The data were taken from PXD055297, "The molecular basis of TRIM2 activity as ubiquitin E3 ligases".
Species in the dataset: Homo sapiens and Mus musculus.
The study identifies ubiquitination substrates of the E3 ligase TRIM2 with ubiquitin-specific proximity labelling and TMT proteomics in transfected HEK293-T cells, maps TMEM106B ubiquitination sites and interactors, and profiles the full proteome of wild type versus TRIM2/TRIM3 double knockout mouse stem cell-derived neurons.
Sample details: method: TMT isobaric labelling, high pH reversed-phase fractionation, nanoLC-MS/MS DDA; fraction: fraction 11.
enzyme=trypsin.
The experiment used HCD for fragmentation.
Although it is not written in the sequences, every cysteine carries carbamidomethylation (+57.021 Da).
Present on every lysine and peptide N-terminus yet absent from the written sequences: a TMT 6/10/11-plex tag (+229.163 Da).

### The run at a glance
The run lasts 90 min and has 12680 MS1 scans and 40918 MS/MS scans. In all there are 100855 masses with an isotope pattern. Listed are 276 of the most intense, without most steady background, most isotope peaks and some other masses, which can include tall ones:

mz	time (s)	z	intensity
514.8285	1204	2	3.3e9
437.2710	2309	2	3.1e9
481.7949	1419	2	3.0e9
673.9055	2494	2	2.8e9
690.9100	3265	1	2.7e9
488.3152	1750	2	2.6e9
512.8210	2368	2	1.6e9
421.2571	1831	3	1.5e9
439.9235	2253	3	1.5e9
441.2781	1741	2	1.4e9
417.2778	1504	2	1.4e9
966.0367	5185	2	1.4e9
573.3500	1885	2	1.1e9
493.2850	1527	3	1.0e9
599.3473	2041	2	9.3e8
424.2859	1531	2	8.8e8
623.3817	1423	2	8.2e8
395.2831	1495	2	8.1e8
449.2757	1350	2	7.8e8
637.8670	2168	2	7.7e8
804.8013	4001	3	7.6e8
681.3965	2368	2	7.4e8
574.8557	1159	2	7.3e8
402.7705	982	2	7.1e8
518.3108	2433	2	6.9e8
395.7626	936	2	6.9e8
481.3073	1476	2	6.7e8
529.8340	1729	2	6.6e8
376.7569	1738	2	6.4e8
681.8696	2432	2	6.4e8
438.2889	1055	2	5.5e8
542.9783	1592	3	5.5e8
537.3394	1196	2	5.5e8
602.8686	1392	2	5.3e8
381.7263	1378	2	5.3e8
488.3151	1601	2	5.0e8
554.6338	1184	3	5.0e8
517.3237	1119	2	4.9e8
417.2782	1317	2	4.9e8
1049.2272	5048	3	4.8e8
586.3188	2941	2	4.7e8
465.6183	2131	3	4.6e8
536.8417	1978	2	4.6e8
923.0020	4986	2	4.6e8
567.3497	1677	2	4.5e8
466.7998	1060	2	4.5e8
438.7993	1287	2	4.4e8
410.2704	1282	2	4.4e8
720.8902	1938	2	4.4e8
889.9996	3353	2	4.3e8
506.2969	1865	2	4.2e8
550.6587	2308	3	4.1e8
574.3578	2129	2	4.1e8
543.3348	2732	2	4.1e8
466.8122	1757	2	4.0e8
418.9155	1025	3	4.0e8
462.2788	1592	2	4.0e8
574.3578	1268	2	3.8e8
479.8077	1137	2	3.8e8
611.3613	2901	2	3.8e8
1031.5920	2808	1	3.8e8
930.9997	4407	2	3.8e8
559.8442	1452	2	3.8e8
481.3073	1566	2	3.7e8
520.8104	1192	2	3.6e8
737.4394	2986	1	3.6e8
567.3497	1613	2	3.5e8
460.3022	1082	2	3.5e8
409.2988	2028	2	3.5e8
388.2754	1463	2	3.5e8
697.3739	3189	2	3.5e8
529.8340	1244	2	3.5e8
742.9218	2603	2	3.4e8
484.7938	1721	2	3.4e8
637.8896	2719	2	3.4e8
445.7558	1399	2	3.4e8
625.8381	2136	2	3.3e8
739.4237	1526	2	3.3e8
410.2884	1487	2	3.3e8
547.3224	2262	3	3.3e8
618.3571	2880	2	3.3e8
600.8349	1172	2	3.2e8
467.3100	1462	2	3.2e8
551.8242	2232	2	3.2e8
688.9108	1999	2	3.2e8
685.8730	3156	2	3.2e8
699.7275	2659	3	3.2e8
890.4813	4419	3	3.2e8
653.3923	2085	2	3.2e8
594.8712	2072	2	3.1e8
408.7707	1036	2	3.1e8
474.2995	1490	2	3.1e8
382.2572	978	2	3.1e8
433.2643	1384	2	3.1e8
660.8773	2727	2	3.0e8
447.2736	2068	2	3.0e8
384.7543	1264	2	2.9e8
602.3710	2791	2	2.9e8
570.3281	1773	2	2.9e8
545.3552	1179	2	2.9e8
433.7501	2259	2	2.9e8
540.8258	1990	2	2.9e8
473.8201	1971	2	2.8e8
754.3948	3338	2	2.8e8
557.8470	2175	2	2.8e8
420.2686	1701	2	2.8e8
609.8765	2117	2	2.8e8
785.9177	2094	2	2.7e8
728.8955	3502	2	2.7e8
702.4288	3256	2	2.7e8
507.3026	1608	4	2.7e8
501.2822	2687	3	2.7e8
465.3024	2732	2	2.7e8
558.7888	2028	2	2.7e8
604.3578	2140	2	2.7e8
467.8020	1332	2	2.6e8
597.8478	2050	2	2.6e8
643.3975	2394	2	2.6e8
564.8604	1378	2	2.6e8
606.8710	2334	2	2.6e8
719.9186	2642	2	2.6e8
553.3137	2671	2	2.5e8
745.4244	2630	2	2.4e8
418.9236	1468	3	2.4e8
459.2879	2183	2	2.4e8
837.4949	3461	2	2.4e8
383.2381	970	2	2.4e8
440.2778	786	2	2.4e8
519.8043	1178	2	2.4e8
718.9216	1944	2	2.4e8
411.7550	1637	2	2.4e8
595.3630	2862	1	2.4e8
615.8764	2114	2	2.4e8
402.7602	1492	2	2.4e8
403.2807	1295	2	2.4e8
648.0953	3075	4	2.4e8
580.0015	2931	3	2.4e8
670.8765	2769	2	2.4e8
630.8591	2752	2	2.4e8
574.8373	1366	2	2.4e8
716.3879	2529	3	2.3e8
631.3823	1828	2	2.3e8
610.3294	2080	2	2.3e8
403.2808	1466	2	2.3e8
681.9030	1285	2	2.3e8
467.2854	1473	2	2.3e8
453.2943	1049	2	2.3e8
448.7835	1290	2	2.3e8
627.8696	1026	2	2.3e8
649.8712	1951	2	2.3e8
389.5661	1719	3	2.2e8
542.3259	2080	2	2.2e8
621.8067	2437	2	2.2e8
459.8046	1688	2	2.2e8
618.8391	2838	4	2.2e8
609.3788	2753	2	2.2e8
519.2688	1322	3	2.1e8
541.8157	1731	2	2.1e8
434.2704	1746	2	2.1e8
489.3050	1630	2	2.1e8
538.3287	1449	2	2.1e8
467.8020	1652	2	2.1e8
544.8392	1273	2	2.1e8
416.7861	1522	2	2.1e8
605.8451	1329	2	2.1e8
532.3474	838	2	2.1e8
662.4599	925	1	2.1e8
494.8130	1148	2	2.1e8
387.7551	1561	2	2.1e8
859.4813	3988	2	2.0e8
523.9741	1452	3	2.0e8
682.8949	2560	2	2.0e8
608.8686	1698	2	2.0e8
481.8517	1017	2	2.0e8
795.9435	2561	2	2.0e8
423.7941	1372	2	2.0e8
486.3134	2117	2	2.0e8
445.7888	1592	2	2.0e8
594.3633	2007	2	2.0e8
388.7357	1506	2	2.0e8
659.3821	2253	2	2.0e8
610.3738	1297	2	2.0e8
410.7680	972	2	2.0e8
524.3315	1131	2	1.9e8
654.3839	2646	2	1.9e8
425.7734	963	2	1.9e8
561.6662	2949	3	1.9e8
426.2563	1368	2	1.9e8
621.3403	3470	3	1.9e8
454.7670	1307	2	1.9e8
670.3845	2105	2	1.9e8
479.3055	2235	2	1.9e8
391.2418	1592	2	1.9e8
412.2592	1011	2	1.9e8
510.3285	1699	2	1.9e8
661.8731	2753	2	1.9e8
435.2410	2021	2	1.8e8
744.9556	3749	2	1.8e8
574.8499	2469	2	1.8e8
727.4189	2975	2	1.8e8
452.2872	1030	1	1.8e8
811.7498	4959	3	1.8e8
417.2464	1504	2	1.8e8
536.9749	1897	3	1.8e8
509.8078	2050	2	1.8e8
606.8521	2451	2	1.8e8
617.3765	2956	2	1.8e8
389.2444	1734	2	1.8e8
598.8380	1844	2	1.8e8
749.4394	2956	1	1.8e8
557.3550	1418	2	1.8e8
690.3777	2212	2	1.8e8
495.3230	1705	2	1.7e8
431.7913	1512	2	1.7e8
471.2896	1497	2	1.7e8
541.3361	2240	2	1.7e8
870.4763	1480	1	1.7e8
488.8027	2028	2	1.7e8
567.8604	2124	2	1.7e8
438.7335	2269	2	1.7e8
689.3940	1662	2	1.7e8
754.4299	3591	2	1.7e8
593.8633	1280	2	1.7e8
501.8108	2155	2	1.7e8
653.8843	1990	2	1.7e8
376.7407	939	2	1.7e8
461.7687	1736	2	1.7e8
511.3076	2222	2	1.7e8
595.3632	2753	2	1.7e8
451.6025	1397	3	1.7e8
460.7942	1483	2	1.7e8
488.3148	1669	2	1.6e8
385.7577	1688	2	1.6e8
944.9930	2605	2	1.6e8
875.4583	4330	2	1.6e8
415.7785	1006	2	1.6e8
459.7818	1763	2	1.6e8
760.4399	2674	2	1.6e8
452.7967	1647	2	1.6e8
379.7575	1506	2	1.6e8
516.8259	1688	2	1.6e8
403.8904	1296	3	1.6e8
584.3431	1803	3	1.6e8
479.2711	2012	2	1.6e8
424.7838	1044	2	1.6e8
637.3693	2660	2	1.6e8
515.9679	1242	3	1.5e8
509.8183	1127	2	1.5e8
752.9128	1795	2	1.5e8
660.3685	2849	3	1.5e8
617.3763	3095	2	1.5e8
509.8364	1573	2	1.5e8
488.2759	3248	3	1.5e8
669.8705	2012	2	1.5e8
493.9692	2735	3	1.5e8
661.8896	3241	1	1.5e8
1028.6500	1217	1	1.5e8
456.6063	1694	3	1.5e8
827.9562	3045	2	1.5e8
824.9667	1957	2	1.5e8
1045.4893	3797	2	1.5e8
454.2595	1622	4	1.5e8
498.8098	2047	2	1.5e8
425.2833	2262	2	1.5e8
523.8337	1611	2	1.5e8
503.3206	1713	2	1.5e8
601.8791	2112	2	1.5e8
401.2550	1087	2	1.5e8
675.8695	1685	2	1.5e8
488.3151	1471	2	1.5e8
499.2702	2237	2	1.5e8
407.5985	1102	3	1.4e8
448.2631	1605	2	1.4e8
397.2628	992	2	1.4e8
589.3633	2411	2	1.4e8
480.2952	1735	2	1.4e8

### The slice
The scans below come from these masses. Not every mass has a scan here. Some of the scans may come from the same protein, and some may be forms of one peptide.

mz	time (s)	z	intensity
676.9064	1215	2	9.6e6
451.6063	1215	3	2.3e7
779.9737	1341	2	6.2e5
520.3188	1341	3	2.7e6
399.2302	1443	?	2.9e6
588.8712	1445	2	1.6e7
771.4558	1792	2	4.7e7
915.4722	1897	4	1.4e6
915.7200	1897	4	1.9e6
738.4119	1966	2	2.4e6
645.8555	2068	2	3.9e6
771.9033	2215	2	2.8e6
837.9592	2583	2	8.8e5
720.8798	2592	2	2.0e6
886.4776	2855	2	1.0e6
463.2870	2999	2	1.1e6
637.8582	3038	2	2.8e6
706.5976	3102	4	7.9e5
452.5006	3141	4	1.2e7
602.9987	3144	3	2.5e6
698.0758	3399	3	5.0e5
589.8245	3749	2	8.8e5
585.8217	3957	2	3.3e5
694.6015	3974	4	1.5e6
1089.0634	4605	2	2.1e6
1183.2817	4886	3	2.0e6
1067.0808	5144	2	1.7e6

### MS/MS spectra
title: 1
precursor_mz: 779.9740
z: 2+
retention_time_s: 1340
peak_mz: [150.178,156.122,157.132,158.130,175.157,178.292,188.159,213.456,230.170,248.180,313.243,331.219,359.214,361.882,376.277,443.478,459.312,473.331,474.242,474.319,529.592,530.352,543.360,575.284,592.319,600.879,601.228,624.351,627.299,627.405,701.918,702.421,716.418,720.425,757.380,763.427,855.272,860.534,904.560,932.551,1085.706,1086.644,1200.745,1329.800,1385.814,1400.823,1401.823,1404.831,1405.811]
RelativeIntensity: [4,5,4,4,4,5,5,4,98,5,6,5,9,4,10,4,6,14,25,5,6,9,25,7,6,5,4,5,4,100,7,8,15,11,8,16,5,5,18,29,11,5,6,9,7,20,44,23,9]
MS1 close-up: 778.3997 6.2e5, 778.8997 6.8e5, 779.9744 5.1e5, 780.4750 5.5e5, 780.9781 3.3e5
Interpretation: EDTKPGPK 99%
From: Protein PRRC2C (Prrc2c, Q3TLH4)
Labelled peaks:
230.170,intact tag
331.219,a1
359.214,b1
376.277,y1
473.331,y2
474.242,b2
530.352,y3
543.360,y6++
575.284,b3
600.879,y7++
627.405,y4
904.560,a4
932.551,b4
1085.706,y6
1200.745,y7

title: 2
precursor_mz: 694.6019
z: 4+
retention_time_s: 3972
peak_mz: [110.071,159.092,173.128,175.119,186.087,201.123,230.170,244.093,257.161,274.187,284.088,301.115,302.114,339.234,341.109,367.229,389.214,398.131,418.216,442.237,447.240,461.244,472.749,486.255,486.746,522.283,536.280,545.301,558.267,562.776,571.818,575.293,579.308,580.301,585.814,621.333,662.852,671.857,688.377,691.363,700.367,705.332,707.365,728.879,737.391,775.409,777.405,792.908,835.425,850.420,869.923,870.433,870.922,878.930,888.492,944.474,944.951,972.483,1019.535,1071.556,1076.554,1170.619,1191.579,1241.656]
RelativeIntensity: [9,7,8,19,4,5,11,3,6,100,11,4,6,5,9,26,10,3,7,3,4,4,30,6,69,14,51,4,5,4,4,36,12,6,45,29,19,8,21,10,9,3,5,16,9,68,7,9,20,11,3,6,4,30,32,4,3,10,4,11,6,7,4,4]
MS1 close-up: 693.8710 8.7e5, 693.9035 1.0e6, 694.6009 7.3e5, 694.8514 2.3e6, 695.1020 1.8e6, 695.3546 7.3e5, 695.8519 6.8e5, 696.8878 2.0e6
Interpretation: HPDQQHVVATGGQDGMLSIWDVR 99%
From: Nucleoporin Nup43 (Nup43, P59235)
Labelled peaks:
110.071,imm. H
159.092,imm. W
173.128,int(LS-CO)
175.119,y1
186.087,int(GQ)
201.123,int(LS)
230.170,intact tag
244.093,int(DQ)
257.161,y2-NH3
274.187,y2
301.115,int(GQD)
302.114,int(WD)
339.234,a1
367.229,b1
389.214,y3
418.216,b5++
486.255,b12+++
486.746,b6++
536.280,b7++
558.267,y4-NH3
575.293,y4
579.308,b3
585.814,b8++
621.333,b9++
662.852,b10-H2O++
671.857,b10++
688.377,y5
691.363,b11-H2O++
700.367,b11++
705.332,int(PDQQHV)
707.365,b4
728.879,b12++
775.409,y6
792.908,b13++
835.425,b5
850.420,b14++
869.923,b15-H2O++
878.930,b15++
888.492,y7
972.483,b6
1019.535,y8
1071.556,b7
1076.554,y9
1170.619,b8
1191.579,y10
1241.656,b9

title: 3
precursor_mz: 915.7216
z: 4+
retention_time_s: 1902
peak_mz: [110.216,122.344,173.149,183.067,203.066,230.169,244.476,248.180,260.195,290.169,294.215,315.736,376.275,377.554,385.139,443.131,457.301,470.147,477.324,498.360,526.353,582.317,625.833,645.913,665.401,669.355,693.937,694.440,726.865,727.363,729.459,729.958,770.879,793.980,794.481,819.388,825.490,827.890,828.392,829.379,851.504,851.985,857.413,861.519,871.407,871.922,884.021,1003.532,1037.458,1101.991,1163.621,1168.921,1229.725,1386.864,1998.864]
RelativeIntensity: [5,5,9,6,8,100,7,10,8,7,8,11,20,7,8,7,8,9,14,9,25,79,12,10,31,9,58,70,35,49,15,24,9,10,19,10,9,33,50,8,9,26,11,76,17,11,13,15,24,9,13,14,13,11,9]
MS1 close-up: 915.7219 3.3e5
Interpretation: KAESSSDSSDSDSSEDEAPAKPVSTTK with an M+1 precursor 99%
From: Nucleolar and coiled-body phosphoprotein 1 (Nolc1, E9Q5C9)
Labelled peaks:
203.066,int(SD)
230.169,intact tag
294.215,b1++
376.275,y1
477.324,y2
526.353,int(PAK)
582.317,b7++
625.833,b8++
665.401,y4
669.355,b9++
693.937,y9++
694.440,y9++ 13C
726.865,b10++
727.363,b10++ 13C
729.459,y10++
729.958,y10++ 13C
793.980,y11++
794.481,y11++ 13C
819.388,b12-NH3++
827.890,b12++
828.392,b12++ 13C
851.504,y12++
861.519,y6
871.407,b13++
1163.621,b7
1386.864,y9

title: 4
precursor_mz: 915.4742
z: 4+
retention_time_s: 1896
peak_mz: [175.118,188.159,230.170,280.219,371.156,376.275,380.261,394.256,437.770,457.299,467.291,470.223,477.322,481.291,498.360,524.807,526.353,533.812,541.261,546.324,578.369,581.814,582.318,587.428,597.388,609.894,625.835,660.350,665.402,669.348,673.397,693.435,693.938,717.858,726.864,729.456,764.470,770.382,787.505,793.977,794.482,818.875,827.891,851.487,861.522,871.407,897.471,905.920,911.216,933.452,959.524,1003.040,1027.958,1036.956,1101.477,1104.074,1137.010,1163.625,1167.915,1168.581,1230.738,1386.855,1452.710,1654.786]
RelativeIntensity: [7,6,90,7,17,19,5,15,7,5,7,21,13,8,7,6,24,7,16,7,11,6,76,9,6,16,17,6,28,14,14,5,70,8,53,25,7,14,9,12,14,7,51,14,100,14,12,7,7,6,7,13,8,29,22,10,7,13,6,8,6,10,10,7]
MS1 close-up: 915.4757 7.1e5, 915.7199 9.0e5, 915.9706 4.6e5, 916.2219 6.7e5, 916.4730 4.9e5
Interpretation: KAESSSDSSDSDSSEDEAPAKPVSTTK 99%
From: Nucleolar and coiled-body phosphoprotein 1 (Nolc1, E9Q5C9)
Labelled peaks:
230.170,intact tag
376.275,y1
394.256,b3++
437.770,b4++
477.322,y2
481.291,b5++
524.807,b6++
526.353,int(PAK)
578.369,y3
582.318,b7++
587.428,b1
597.388,int(APAK)
609.894,y7++
625.835,b8++
660.350,b9-H2O++
665.402,y4
669.348,b9++
693.938,y9++
717.858,b10-H2O++
726.864,b10++
729.456,y10++
764.470,y5
770.382,b11++
787.505,b3
793.977,y11++
794.482,y11++ 13C
818.875,b12-H2O++
827.891,b12++
851.487,y12++
861.522,y6
871.407,b13++
905.920,b14-H2O++
911.216,precursor-NH3++++
933.452,b21+++
959.524,y14++
1003.040,y15++
1027.958,b16-H2O++
1036.956,b16++
1101.477,b17++
1104.074,y17++
1137.010,b18++
1163.625,b7
1386.855,y9
1452.710,b10
1654.786,b12

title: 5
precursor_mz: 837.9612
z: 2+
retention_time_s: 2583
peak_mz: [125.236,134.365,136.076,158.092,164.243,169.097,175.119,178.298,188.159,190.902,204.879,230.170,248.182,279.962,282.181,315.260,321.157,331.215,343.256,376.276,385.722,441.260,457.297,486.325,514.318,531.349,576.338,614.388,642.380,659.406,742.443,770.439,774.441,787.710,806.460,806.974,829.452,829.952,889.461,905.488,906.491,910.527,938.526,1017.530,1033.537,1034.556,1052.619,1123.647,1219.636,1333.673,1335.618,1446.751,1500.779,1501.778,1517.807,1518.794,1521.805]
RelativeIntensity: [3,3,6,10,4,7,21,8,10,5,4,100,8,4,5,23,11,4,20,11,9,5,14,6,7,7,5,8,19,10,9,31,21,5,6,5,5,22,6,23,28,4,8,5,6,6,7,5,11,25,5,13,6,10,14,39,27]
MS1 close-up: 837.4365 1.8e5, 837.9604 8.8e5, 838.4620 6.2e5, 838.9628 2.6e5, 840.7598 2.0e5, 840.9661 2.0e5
Interpretation: LNGQQPALASQYR 99%
From: Protein PRRC2C (Prrc2c, Q3TLH4)
Labelled peaks:
136.076,imm. Y
158.092,y1-NH3
175.119,y1
230.170,intact tag
282.181,int(PAL)
315.260,a1
321.157,y2-NH3
343.256,b1
457.297,b2
486.325,a3
514.318,b3
642.380,b4
742.443,a5
770.439,b5
829.452,precursor-NH3++
905.488,y8
910.527,a7
938.526,b7
1033.537,y9
1500.779,b12
1501.778,b12 13C

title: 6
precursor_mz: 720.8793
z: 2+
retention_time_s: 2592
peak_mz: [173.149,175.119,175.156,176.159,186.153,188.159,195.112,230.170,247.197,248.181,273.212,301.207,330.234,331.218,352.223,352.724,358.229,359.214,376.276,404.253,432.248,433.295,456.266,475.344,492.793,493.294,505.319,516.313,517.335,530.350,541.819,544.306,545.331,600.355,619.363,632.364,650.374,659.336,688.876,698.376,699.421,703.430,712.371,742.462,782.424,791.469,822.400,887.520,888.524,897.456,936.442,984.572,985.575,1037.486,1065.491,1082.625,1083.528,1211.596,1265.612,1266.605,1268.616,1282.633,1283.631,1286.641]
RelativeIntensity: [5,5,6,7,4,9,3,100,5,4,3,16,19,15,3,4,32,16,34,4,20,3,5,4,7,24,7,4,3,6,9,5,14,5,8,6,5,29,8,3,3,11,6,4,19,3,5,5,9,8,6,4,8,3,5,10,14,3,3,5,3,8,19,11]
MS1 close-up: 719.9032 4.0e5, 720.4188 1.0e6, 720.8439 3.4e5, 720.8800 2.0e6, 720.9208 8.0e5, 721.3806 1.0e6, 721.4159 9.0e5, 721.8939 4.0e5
Interpretation: QWDYNEK 99%
From: Mediator of RNA polymerase II transcription subunit 12 (Med12, A2AGH6)
Labelled peaks:
230.170,intact tag
330.234,a1
358.229,b1
376.276,y1
505.319,y2
516.313,a2
544.306,b2
619.363,y3
659.336,b3
712.371,precursor-NH3++
782.424,y4
822.400,b4
897.456,y5
936.442,b5
1037.486,a6
1065.491,b6
1083.528,y6

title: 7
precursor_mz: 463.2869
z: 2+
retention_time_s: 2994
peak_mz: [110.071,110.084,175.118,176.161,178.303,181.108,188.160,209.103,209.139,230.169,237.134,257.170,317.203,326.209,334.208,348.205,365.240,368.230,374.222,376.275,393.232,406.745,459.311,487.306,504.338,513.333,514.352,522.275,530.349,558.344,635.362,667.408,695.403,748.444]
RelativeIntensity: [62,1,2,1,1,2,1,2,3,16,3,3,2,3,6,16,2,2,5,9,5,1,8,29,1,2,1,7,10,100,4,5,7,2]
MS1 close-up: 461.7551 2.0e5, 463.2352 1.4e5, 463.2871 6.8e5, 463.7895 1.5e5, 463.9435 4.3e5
Interpretation: SGLAHVL 80%; alternatively another sequence or form 20%
From: Ribosome-releasing factor 2, mitochondrial (Gfm2, Q8R2Q4), if the peptide is right
Labelled peaks:
110.071,imm. H
181.108,int(AH-CO)
209.103,int(AH)
209.139,int(HV-CO)
230.169,intact tag
237.134,int(HV)
317.203,b1
348.205,b5++
368.230,y3
374.222,b2
459.311,a3
487.306,b3
530.349,a4
558.344,b4
667.408,a5
695.403,b5

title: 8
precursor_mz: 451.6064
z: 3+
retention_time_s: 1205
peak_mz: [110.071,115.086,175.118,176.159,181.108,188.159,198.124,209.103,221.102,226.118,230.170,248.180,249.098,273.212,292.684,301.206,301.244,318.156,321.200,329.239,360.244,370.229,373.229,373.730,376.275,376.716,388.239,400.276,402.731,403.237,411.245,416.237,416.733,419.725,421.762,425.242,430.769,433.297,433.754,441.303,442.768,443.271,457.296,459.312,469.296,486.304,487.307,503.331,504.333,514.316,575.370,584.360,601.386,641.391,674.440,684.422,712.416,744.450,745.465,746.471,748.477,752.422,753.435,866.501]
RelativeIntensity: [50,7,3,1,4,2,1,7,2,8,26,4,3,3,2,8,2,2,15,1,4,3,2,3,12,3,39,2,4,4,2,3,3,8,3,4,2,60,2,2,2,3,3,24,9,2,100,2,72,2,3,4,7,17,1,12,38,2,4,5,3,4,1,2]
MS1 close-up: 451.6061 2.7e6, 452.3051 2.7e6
Interpretation: ASVPQHAGK 99%
From: Nucleolar and coiled-body phosphoprotein 1 (Nolc1, E9Q5C9)
Labelled peaks:
110.071,imm. H
181.108,int(HA-CO)
198.124,int(PQ-CO)
209.103,int(HA)
226.118,int(PQ)
230.170,intact tag
273.212,a1
301.206,b1
321.200,y4++
360.244,a2
370.229,b2-H2O
376.275,y1
376.716,y5-NH3++
388.239,b2
416.237,b6-H2O++
416.733,b6-NH3++
425.242,b6++
433.297,y2
433.754,y6++
459.312,a3
469.296,b3-H2O
487.307,b3
504.333,y3
584.360,b4
641.391,y4
684.422,a5
712.416,b5
752.422,y5-NH3
866.501,y6

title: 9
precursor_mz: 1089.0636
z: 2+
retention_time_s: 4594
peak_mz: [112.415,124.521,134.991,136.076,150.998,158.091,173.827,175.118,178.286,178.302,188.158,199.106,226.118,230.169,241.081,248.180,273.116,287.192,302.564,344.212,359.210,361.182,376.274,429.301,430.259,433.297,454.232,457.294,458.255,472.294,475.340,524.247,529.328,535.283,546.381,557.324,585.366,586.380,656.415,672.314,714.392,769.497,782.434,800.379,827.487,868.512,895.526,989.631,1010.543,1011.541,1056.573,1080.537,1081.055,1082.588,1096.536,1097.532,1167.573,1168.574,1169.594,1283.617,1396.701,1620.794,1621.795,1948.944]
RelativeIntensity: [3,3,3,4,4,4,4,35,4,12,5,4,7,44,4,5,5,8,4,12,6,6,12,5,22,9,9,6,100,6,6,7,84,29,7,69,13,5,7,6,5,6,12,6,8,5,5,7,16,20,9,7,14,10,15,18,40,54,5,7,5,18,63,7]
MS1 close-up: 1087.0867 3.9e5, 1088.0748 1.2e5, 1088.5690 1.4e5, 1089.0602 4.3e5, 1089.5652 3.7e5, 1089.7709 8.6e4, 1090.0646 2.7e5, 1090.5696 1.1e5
Interpretation: GGNVPQLDAPISQFYADR 99%
From: a variant or close relative of Calcium-dependent secretion activator 1 (Cadps, Q80TJ1)
Labelled peaks:
136.076,imm. Y
158.091,y1-NH3
175.118,y1
226.118,int(PQ)
230.169,intact tag
273.116,y2-NH3
287.192,b1
344.212,b2
361.182,y3
430.259,a3
454.232,int(PQLD)
458.255,b3
524.247,y4
529.328,a4
557.324,b4
782.434,b6
895.526,b7
1010.543,b8
1011.541,b8 13C
1080.537,precursor-NH3++
1096.536,y9
1097.532,y9 13C
1167.573,y10
1168.574,y10 13C
1620.794,y14

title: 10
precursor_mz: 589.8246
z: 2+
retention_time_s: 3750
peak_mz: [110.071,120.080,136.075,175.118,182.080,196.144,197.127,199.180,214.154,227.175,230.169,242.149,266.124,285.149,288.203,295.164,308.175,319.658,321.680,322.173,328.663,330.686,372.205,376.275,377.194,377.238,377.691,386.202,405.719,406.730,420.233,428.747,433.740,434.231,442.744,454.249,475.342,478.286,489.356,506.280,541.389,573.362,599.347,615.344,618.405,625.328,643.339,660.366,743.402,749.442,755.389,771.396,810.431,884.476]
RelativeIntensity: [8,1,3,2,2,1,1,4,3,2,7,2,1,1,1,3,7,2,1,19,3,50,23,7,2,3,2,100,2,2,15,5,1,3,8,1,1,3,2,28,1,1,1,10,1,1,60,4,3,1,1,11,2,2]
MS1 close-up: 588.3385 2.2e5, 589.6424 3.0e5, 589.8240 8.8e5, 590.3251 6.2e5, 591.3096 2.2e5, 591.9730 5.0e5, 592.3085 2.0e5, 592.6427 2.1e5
Interpretation: FEHQLLY 95%
From: Calcium-dependent secretion activator 1 (Cadps, Q80TJ1)
Labelled peaks:
110.071,imm. H
120.080,imm. F
136.075,imm. Y
182.080,y1
199.180,int(LL-CO)
214.154,int(QL-CO)
227.175,int(LL)
230.169,intact tag
242.149,int(QL)
266.124,int(HQ)
295.164,y2
377.194,b4-H2O++
377.238,b1
377.691,b4-NH3++
386.202,b4++
433.740,b5-H2O++
434.231,b5-NH3++
442.744,b5++
478.286,a2
506.280,b2
615.344,a3
625.328,b3-H2O
643.339,b3
743.402,a4
771.396,b4
884.476,b5

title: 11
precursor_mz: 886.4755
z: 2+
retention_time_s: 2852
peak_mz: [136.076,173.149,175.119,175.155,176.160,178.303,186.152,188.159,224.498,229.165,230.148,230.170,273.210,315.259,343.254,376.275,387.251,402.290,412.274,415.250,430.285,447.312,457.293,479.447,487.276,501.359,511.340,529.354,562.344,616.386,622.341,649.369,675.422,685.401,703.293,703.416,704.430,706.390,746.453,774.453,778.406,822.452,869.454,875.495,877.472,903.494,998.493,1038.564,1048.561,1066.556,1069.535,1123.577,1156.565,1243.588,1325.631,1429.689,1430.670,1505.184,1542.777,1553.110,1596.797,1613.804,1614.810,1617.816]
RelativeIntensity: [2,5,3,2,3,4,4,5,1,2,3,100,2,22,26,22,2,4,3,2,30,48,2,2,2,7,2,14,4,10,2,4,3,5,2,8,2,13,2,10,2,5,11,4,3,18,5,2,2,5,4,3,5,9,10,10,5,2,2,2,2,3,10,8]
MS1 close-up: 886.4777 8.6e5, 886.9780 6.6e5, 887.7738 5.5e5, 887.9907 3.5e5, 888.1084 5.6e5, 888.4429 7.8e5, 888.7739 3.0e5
Interpretation: ISVSSAEYGSDAK 99%
From: Protein PRRC2C (Prrc2c, Q3TLH4)
Labelled peaks:
136.076,imm. Y
230.170,intact tag
315.259,a1
343.254,b1
376.275,y1
402.290,a2
412.274,b2-H2O
430.285,b2
447.312,y2
501.359,a3
511.340,b3-H2O
529.354,b3
562.344,y3
616.386,b4
649.369,y4
675.422,a5
685.401,b5-H2O
703.416,b5
706.390,y5
746.453,a6
774.453,b6
869.454,y6
875.495,a7
877.472,precursor-H2O++
903.494,b7
998.493,y7
1038.564,a8
1066.556,b8
1069.535,y8
1123.577,b9
1156.565,y9
1243.588,y10
1325.631,b11
1429.689,y12

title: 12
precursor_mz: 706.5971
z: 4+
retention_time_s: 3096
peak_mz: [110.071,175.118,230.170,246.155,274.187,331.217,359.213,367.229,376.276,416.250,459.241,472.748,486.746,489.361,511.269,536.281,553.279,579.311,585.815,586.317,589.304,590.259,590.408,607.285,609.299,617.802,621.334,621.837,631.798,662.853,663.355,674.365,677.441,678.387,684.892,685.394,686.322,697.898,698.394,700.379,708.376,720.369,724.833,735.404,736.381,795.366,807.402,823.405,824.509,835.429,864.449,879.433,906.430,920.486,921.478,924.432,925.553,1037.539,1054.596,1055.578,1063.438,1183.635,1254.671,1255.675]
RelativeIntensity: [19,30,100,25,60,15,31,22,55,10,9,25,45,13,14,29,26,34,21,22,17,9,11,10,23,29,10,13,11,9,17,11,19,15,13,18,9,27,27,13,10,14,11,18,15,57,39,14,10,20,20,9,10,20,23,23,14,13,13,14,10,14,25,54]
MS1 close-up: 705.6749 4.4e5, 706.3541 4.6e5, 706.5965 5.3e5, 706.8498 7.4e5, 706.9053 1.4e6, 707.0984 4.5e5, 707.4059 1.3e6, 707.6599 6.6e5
Against scan 2, the neutral mass is about 47.98 Da heavier. Recurring here: that scan's b3, b5, b6++, b7++, b8++, b9++, y1 and y2.
Interpretation: HPDQQHVVATGGQDGM[+15.9949]LSIW[+31.9898]DVR 90%
From: Nucleoporin Nup43 (Nup43, P59235)
Labelled peaks:
110.071,imm. H
175.118,y1
230.170,intact tag
274.187,y2
367.229,b1
486.746,b6++
536.281,b7++
579.311,b3
585.815,b8++
586.317,b8++ 13C
590.259,y4-NH3
607.285,y4
621.334,b9++
621.837,b9++ 13C
662.853,b10-H2O++
720.369,y5
807.402,y6
835.429,b5
920.486,y7

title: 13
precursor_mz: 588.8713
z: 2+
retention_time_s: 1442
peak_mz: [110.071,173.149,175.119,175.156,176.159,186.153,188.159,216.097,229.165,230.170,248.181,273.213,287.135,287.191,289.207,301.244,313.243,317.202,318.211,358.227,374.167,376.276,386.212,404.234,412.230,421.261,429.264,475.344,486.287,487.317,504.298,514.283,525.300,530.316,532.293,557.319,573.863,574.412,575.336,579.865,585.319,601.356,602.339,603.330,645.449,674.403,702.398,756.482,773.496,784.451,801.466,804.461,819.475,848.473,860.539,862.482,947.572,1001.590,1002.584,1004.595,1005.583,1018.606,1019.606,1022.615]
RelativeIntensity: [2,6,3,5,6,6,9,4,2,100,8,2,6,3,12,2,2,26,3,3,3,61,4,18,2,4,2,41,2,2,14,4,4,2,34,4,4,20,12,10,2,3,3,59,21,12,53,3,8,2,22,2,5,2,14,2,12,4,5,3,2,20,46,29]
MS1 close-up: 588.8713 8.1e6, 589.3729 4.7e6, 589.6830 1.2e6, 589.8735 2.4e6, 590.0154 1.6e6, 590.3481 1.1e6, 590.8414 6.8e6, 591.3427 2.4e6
Interpretation: SSQAVVK 99%
From: Protein PRRC2C (Prrc2c, Q3TLH4)
Labelled peaks:
216.097,int(SQ)
230.170,intact tag
287.135,int(SQA)
289.207,a1
317.202,b1
376.276,y1
404.234,b2
475.344,y2
504.298,a3
514.283,b3-H2O
532.293,b3
574.412,y3
575.336,a4
579.865,precursor-H2O++
585.319,b4-H2O
603.330,b4
645.449,y4
674.403,a5
702.398,b5
756.482,y5-NH3
801.466,b6
860.539,y6

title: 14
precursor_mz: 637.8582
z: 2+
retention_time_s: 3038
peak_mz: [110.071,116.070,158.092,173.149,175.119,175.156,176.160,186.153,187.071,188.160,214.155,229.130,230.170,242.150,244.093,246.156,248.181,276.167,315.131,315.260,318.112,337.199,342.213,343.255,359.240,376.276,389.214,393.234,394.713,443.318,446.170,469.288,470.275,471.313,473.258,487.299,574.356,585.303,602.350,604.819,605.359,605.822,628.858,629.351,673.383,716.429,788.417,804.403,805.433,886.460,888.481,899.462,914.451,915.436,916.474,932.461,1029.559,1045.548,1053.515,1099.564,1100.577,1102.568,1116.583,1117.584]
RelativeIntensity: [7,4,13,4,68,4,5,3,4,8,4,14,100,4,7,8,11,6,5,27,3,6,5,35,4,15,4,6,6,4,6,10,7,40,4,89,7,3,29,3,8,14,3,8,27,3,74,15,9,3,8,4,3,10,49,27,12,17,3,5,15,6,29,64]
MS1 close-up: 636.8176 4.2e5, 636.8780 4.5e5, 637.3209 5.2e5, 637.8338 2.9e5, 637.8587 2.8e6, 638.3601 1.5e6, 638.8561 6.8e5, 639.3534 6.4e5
Interpretation: LQMADQIAR 99%
From: Calcium-dependent secretion activator 1 (Cadps, Q80TJ1)
Labelled peaks:
158.092,y1-NH3
175.119,y1
187.071,int(AD)
214.155,int(QI-CO)
229.130,y2-NH3
230.170,intact tag
242.150,int(QI)
244.093,int(DQ)
246.156,y2
315.131,int(ADQ)
315.260,a1
318.112,int(MAD)
342.213,y3-NH3
343.255,b1
359.240,y3
443.318,a2
446.170,int(QMAD)
469.288,y4-H2O
470.275,y4-NH3
471.313,b2
487.299,y4
574.356,a3
585.303,y5-NH3
602.350,b3
628.858,precursor-H2O++
788.417,b5
804.403,y7
888.481,a6
914.451,y8-H2O
915.436,y8-NH3
916.474,b6
932.461,y8
1029.559,b7

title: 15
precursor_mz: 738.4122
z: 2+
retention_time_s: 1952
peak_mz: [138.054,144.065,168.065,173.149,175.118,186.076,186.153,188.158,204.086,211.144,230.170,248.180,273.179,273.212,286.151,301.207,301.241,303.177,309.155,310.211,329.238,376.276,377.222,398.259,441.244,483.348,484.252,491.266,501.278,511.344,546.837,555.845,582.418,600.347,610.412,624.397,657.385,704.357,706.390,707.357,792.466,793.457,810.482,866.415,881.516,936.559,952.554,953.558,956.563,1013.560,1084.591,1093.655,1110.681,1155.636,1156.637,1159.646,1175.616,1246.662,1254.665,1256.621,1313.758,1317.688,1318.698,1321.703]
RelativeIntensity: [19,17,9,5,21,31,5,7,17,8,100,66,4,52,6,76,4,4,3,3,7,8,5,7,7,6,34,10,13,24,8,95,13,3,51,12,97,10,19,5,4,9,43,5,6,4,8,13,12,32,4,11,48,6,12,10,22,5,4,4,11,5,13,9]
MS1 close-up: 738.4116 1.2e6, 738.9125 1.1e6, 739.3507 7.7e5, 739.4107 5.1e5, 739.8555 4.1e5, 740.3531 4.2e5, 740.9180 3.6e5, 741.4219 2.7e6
Interpretation: APLVPT[+365.1322]QR 90%
From: Podoplanin (Pdpn, Q62011)
Labelled peaks:
138.054,HexNAc fragment
144.065,HexNAc fragment
168.065,HexNAc-2H2O
175.118,y1
186.076,HexNAc-H2O
204.086,HexNAc
211.144,int(PL)
230.170,intact tag
273.212,a1
286.151,y2-NH3
301.207,b1
303.177,y2
310.211,int(PLV)
398.259,b2
483.348,a3
484.252,y4-NH3
501.278,y4
511.344,b3
555.845,Y0++
582.418,a4
600.347,y5
610.412,b4
657.385,Y1++
792.466,y7-H2O
793.457,y7-NH3
810.482,y7
1110.681,Y0
1313.758,Y1

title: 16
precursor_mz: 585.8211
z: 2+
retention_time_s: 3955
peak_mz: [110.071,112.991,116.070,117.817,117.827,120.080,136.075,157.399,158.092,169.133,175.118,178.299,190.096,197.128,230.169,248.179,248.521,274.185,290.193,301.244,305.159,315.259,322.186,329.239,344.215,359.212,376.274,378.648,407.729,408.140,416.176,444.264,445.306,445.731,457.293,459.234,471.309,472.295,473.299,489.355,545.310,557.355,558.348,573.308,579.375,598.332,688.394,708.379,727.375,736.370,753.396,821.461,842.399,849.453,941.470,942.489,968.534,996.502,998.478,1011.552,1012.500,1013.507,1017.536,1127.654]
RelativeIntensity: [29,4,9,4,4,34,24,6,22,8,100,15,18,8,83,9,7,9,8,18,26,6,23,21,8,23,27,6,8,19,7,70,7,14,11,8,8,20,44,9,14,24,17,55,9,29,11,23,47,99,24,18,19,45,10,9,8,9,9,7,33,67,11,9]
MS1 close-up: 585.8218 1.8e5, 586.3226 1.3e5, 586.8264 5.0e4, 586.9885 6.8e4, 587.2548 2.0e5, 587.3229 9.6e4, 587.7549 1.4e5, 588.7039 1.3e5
Interpretation: VDEYLFR 99%
From: E3 ubiquitin-protein ligase RNF213 (Rnf213, E9Q555)
Labelled peaks:
120.080,imm. F
136.075,imm. Y
158.092,y1-NH3
175.118,y1
230.169,intact tag
301.244,a1
305.159,y2-NH3
322.186,y2
329.239,b1
408.140,int(DEY)
444.264,b2
545.310,a3
573.308,b3
598.332,y4
708.379,a4
727.375,y5
736.370,b4
821.461,a5
842.399,y6
849.453,b5

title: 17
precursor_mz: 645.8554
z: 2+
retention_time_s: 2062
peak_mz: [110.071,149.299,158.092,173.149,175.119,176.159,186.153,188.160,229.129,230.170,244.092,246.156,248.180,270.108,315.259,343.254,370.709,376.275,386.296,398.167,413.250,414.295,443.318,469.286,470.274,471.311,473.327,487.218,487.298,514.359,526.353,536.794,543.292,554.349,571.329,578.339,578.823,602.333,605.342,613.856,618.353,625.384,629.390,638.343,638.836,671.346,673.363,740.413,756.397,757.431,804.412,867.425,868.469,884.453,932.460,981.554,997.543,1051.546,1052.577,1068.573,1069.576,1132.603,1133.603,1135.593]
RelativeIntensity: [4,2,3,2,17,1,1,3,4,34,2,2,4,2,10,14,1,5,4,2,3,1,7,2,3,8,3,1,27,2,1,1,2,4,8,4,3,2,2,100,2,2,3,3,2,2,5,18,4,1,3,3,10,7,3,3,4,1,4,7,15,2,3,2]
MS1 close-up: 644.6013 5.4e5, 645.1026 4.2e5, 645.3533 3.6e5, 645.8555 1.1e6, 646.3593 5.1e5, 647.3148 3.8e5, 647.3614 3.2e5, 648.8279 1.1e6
Against scan 14, the neutral mass is about 15.99 Da heavier. Shared peaks include scan 14's b1, b2, y1, y2 and y4. Moved by the same mass: scan 14's b3 to 618.353, b5 to 804.412.
Interpretation: LQM[+15.9949]ADQIAR 99%
From: Calcium-dependent secretion activator 1 (Cadps, Q80TJ1)
Labelled peaks:
158.092,y1-NH3
175.119,y1
229.129,y2-NH3
230.170,intact tag
246.156,y2
315.259,a1
343.254,b1
443.318,a2
469.286,y4-H2O
470.274,y4-NH3
471.311,b2
487.298,y4
554.349,b3-CH4SO
602.333,y5
613.856,precursor-CH4SO++
618.353,b3
625.384,b4-CH4SO
673.363,y6
740.413,b5-CH4SO
756.397,y7-CH4SO
804.412,b5
868.469,b6-CH4SO
884.453,y8-CH4SO
981.554,b7-CH4SO

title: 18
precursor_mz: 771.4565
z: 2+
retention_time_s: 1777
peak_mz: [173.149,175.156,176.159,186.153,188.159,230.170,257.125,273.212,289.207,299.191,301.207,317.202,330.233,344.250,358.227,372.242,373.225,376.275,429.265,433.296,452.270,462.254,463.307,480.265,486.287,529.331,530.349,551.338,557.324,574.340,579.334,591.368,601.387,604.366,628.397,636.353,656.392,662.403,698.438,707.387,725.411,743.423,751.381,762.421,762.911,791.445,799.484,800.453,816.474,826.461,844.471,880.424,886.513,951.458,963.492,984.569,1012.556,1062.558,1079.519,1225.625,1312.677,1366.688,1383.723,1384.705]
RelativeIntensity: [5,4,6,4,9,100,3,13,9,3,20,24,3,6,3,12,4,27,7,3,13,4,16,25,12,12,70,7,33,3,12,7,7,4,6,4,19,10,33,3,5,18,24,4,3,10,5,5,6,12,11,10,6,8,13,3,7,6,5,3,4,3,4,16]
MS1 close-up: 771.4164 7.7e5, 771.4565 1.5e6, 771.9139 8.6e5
Interpretation: AAGGAVSTPAPGK 99%
From: Nucleolar and coiled-body phosphoprotein 1 (Nolc1, E9Q5C9)
Labelled peaks:
230.170,intact tag
257.125,int(AGGA)
273.212,a1
301.207,b1
344.250,a2
372.242,b2
376.275,y1
429.265,b3
433.296,y2
486.287,b4
529.331,a5
530.349,y3
557.324,b5
601.387,y4
628.397,a6
656.392,b6
698.438,y5
725.411,b7-H2O
743.423,b7
799.484,y6
816.474,a8
826.461,b8-H2O
844.471,b8
886.513,y7
984.569,a10
1012.556,b10

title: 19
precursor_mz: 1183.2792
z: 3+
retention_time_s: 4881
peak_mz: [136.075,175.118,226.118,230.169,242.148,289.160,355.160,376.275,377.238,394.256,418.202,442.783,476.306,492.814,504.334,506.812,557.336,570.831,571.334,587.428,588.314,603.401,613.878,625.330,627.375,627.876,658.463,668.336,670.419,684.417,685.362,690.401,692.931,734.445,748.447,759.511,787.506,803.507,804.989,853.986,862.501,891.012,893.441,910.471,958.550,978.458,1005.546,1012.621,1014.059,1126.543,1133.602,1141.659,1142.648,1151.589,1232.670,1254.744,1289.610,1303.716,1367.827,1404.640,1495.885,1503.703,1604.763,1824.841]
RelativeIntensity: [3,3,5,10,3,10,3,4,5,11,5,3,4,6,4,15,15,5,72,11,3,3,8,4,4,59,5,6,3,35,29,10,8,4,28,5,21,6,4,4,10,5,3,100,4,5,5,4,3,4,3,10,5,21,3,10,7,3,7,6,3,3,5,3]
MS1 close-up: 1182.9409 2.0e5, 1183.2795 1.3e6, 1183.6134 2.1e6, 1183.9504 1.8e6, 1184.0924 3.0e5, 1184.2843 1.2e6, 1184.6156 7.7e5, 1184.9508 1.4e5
Interpretation: KAEPQELLQLDGYTVDYTDPQPGLEGGR 99%
From: Calcium-dependent secretion activator 1 (Cadps, Q80TJ1)
Labelled peaks:
136.075,imm. Y
175.118,y1
226.118,int(PQ)
230.169,intact tag
242.148,int(LQ)
289.160,y3
355.160,int(EPQ)
394.256,b3++
418.202,y4
442.783,b4++
506.812,b5++
571.334,b6++
587.428,b1
588.314,y6
627.876,b7++
658.463,b2
668.336,y7-NH3
684.417,b8++
685.362,y7
748.447,b9++
759.511,a3
787.506,b3
804.989,b10++
853.986,b11-NH3++
862.501,b11++
891.012,b12++
893.441,y9-NH3
910.471,y9
1012.621,b5
1014.059,b14-H2O++
1126.543,y11
1141.659,b6
1254.744,b7
1289.610,y12
1367.827,b8
1404.640,y13
1495.885,b9
1503.703,y14
1604.763,y15
1824.841,y17

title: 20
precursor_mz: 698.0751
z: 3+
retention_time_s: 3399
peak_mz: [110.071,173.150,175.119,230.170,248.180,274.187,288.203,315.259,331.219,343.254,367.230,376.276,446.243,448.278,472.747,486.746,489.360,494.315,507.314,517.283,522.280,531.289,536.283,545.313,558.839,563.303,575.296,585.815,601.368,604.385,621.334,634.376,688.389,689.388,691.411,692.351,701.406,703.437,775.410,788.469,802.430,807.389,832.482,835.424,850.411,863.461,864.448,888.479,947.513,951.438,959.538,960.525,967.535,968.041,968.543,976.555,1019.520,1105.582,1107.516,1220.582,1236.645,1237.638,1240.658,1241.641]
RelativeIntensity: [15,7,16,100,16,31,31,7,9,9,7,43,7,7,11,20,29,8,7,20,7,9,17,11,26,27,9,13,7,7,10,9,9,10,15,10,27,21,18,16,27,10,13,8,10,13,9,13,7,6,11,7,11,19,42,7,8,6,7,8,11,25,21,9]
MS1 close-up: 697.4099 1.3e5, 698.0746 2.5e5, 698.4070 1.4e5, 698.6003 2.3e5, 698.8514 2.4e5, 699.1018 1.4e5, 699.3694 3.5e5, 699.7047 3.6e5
Interpretation: TADKIELGDSDLK 99%
From: Nuclear factor related to kappa-B-binding protein (Nfrkb, Q6PIJ4)
Labelled peaks:
230.170,intact tag
331.219,b1
376.276,y1
489.360,y2
494.315,b5++
517.283,b3
558.839,b6++
604.385,y3
691.411,y4
701.406,b9++
788.469,y10++
802.430,b11++
863.461,y6
959.538,y7-NH3
976.555,y7
1105.582,y8

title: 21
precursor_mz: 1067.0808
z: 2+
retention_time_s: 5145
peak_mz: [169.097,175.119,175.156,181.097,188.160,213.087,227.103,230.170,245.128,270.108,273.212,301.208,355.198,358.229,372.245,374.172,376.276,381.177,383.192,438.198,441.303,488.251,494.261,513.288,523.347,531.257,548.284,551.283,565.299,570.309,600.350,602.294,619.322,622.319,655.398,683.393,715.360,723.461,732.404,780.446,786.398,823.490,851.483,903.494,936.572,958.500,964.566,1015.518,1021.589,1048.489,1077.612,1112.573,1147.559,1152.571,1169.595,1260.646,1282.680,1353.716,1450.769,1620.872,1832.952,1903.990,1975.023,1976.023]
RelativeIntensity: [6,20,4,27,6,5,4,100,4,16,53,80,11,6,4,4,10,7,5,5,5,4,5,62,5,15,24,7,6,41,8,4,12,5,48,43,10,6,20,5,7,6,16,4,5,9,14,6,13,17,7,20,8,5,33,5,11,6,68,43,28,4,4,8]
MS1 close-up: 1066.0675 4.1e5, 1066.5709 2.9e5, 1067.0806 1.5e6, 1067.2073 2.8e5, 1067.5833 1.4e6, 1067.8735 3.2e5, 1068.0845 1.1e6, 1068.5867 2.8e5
Interpretation: APDGLPALGPGPELAPFER 99%
From: Glycoprotein endo-alpha-1,2-mannosidase-like protein (Maneal, Q6P1J0)
Labelled peaks:
169.097,int(PA)
175.119,y1
213.087,int(PD)
227.103,int(PE)
230.170,intact tag
245.128,int(PF)
270.108,int(PDG)
273.212,a1
301.208,b1
374.172,int(PFE)
381.177,int(PGPE)
383.192,int(PDGL)
494.261,int(PGPEL)
513.288,b3
531.257,y4-NH3
548.284,y4
551.283,int(PDGLPA)
565.299,int(PGPELA)
570.309,b4
602.294,y5-NH3
619.322,y5
655.398,a5
683.393,b5
732.404,y6
780.446,b6
823.490,a7
851.483,b7
936.572,a8
958.500,y8
964.566,b8
1015.518,y9
1021.589,b9
1112.573,y10
1152.571,y11-NH3
1169.595,y11
1282.680,y12
1353.716,y13
1450.769,y14
1620.872,y16
1832.952,y18

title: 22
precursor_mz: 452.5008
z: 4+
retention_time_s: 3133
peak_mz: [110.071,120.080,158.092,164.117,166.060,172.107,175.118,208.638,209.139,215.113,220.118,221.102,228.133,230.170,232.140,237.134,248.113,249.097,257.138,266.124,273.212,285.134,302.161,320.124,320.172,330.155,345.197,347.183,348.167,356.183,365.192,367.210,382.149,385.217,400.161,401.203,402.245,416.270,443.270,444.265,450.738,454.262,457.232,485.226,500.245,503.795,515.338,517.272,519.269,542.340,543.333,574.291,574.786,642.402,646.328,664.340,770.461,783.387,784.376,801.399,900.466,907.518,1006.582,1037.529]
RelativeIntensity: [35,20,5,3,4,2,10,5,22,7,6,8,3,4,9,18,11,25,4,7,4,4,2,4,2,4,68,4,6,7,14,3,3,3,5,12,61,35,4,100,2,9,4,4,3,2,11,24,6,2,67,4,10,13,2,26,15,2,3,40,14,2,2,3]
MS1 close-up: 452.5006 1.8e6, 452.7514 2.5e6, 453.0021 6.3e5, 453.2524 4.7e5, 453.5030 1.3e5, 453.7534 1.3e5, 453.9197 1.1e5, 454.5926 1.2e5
Interpretation: DVVVQHVHFDGLGR 99%
From: Sorting and assembly machinery component 50 homolog (Samm50, Q8BGH2)
Labelled peaks:
110.071,imm. H
120.080,imm. F
158.092,y1-NH3
175.118,y1
209.139,int(HV-CO)
215.113,y2-NH3
228.133,int(VQ)
230.170,intact tag
232.140,y2
237.134,int(HV)
257.138,int(HF-CO)
266.124,int(QH)
285.134,int(HF)
320.124,int(FDG)
345.197,b1
365.192,int(VQH)
385.217,y4-NH3
400.161,int(HFD)
401.203,y7++
402.245,y4
416.270,a2
444.265,b2
450.738,y8++
454.262,b6++
500.245,y5-NH3
503.795,b7++
515.338,a3
517.272,y5
519.269,y9++
543.333,b3
574.291,y10-H2O++
574.786,y10-NH3++
642.402,b4
646.328,y6-H2O
664.340,y6
770.461,b5
783.387,y7-H2O
784.376,y7-NH3
801.399,y7
900.466,y8
907.518,b6
1006.582,b7
1037.529,y9

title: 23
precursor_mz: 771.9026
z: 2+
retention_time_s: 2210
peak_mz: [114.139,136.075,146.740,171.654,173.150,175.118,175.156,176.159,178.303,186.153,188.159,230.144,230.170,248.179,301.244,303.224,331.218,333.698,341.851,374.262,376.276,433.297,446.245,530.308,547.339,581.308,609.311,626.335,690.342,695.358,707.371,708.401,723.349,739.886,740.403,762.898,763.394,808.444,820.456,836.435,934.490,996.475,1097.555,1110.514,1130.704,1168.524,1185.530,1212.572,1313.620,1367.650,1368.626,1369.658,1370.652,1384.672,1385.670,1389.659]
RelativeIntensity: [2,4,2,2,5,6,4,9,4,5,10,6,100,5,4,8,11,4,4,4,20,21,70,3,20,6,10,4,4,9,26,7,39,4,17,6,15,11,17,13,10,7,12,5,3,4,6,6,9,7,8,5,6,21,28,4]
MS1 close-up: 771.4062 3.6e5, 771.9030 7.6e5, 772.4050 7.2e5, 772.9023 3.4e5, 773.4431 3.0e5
Interpretation: TDYNLCNGK 99%
From: Calcium-dependent secretion activator 1 (Cadps, Q80TJ1)
Labelled peaks:
136.075,imm. Y
230.170,intact tag
303.224,a1
331.218,b1
376.276,y1
433.297,y2
446.245,b2
530.308,y3-NH3
547.339,y3
581.308,a3
609.311,b3
690.342,y4-NH3
695.358,a4
707.371,y4
723.349,b4
762.898,precursor-H2O++
763.394,precursor-NH3++
808.444,a5
820.456,y5
836.435,b5
934.490,y6
996.475,b6
1097.555,y7
1110.514,b7

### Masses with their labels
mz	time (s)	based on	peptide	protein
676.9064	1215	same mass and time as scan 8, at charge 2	ASVPQHAGK	Nolc1
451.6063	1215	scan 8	ASVPQHAGK	Nolc1
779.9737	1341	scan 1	EDTKPGPK	Prrc2c
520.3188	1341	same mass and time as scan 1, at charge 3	EDTKPGPK	Prrc2c
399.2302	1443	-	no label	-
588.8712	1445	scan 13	SSQAVVK	Prrc2c
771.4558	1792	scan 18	AAGGAVSTPAPGK	Nolc1
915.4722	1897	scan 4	KAESSSDSSDSDSSEDEAPAKPVSTTK	Nolc1
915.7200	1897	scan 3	KAESSSDSSDSDSSEDEAPAKPVSTTK with an M+1 precursor	Nolc1
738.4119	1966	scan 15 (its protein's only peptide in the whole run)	APLVPT[+365.1322]QR	Pdpn (rests on one peptide)
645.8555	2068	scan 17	LQM[+15.9949]ADQIAR	Cadps
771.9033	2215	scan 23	TDYNLCNGK	Cadps
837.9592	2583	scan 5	LNGQQPALASQYR	Prrc2c
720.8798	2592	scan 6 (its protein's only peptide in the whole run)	QWDYNEK	Med12 (rests on one peptide)
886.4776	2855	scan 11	ISVSSAEYGSDAK	Prrc2c
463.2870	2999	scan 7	SGLAHVL (uncertain)	Gfm2, if the peptide is right
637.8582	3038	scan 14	LQMADQIAR	Cadps
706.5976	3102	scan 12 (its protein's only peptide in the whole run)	HPDQQHVVATGGQDGM[+15.9949]LSIW[+31.9898]DVR	Nup43 (rests on one peptide)
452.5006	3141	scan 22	DVVVQHVHFDGLGR	Samm50
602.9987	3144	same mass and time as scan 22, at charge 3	DVVVQHVHFDGLGR	Samm50
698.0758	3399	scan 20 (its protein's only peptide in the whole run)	TADKIELGDSDLK	Nfrkb (rests on one peptide)
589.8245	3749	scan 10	FEHQLLY	Cadps
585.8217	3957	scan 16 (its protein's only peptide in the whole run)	VDEYLFR	Rnf213 (rests on one peptide)
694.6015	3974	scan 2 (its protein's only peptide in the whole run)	HPDQQHVVATGGQDGMLSIWDVR	Nup43 (rests on one peptide)
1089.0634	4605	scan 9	GGNVPQLDAPISQFYADR	a variant or close relative of Cadps
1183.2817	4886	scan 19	KAEPQELLQLDGYTVDYTDPQPGLEGGR	Cadps
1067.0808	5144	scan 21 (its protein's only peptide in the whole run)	APDGLPALGPGPELAPFER	Maneal (rests on one peptide)

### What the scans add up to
- Scans 1, 5, 11 and 13: 4 peptides of Protein PRRC2C (Prrc2c, Q3TLH4). These scans cover residues 231-243, 1492-1498, 1603-1610 and 2124-2136 of its 2846 residues.
- Scans 3, 4, 8 and 18: 3 peptides of Nucleolar and coiled-body phosphoprotein 1 (Nolc1, E9Q5C9). These scans cover residues 115-123, 367-393 and 497-509 of its 702 residues.
- Scans 9, 10, 14, 17, 19 and 23: 5 peptides of Calcium-dependent secretion activator 1 (Cadps, Q80TJ1) or of its close relatives.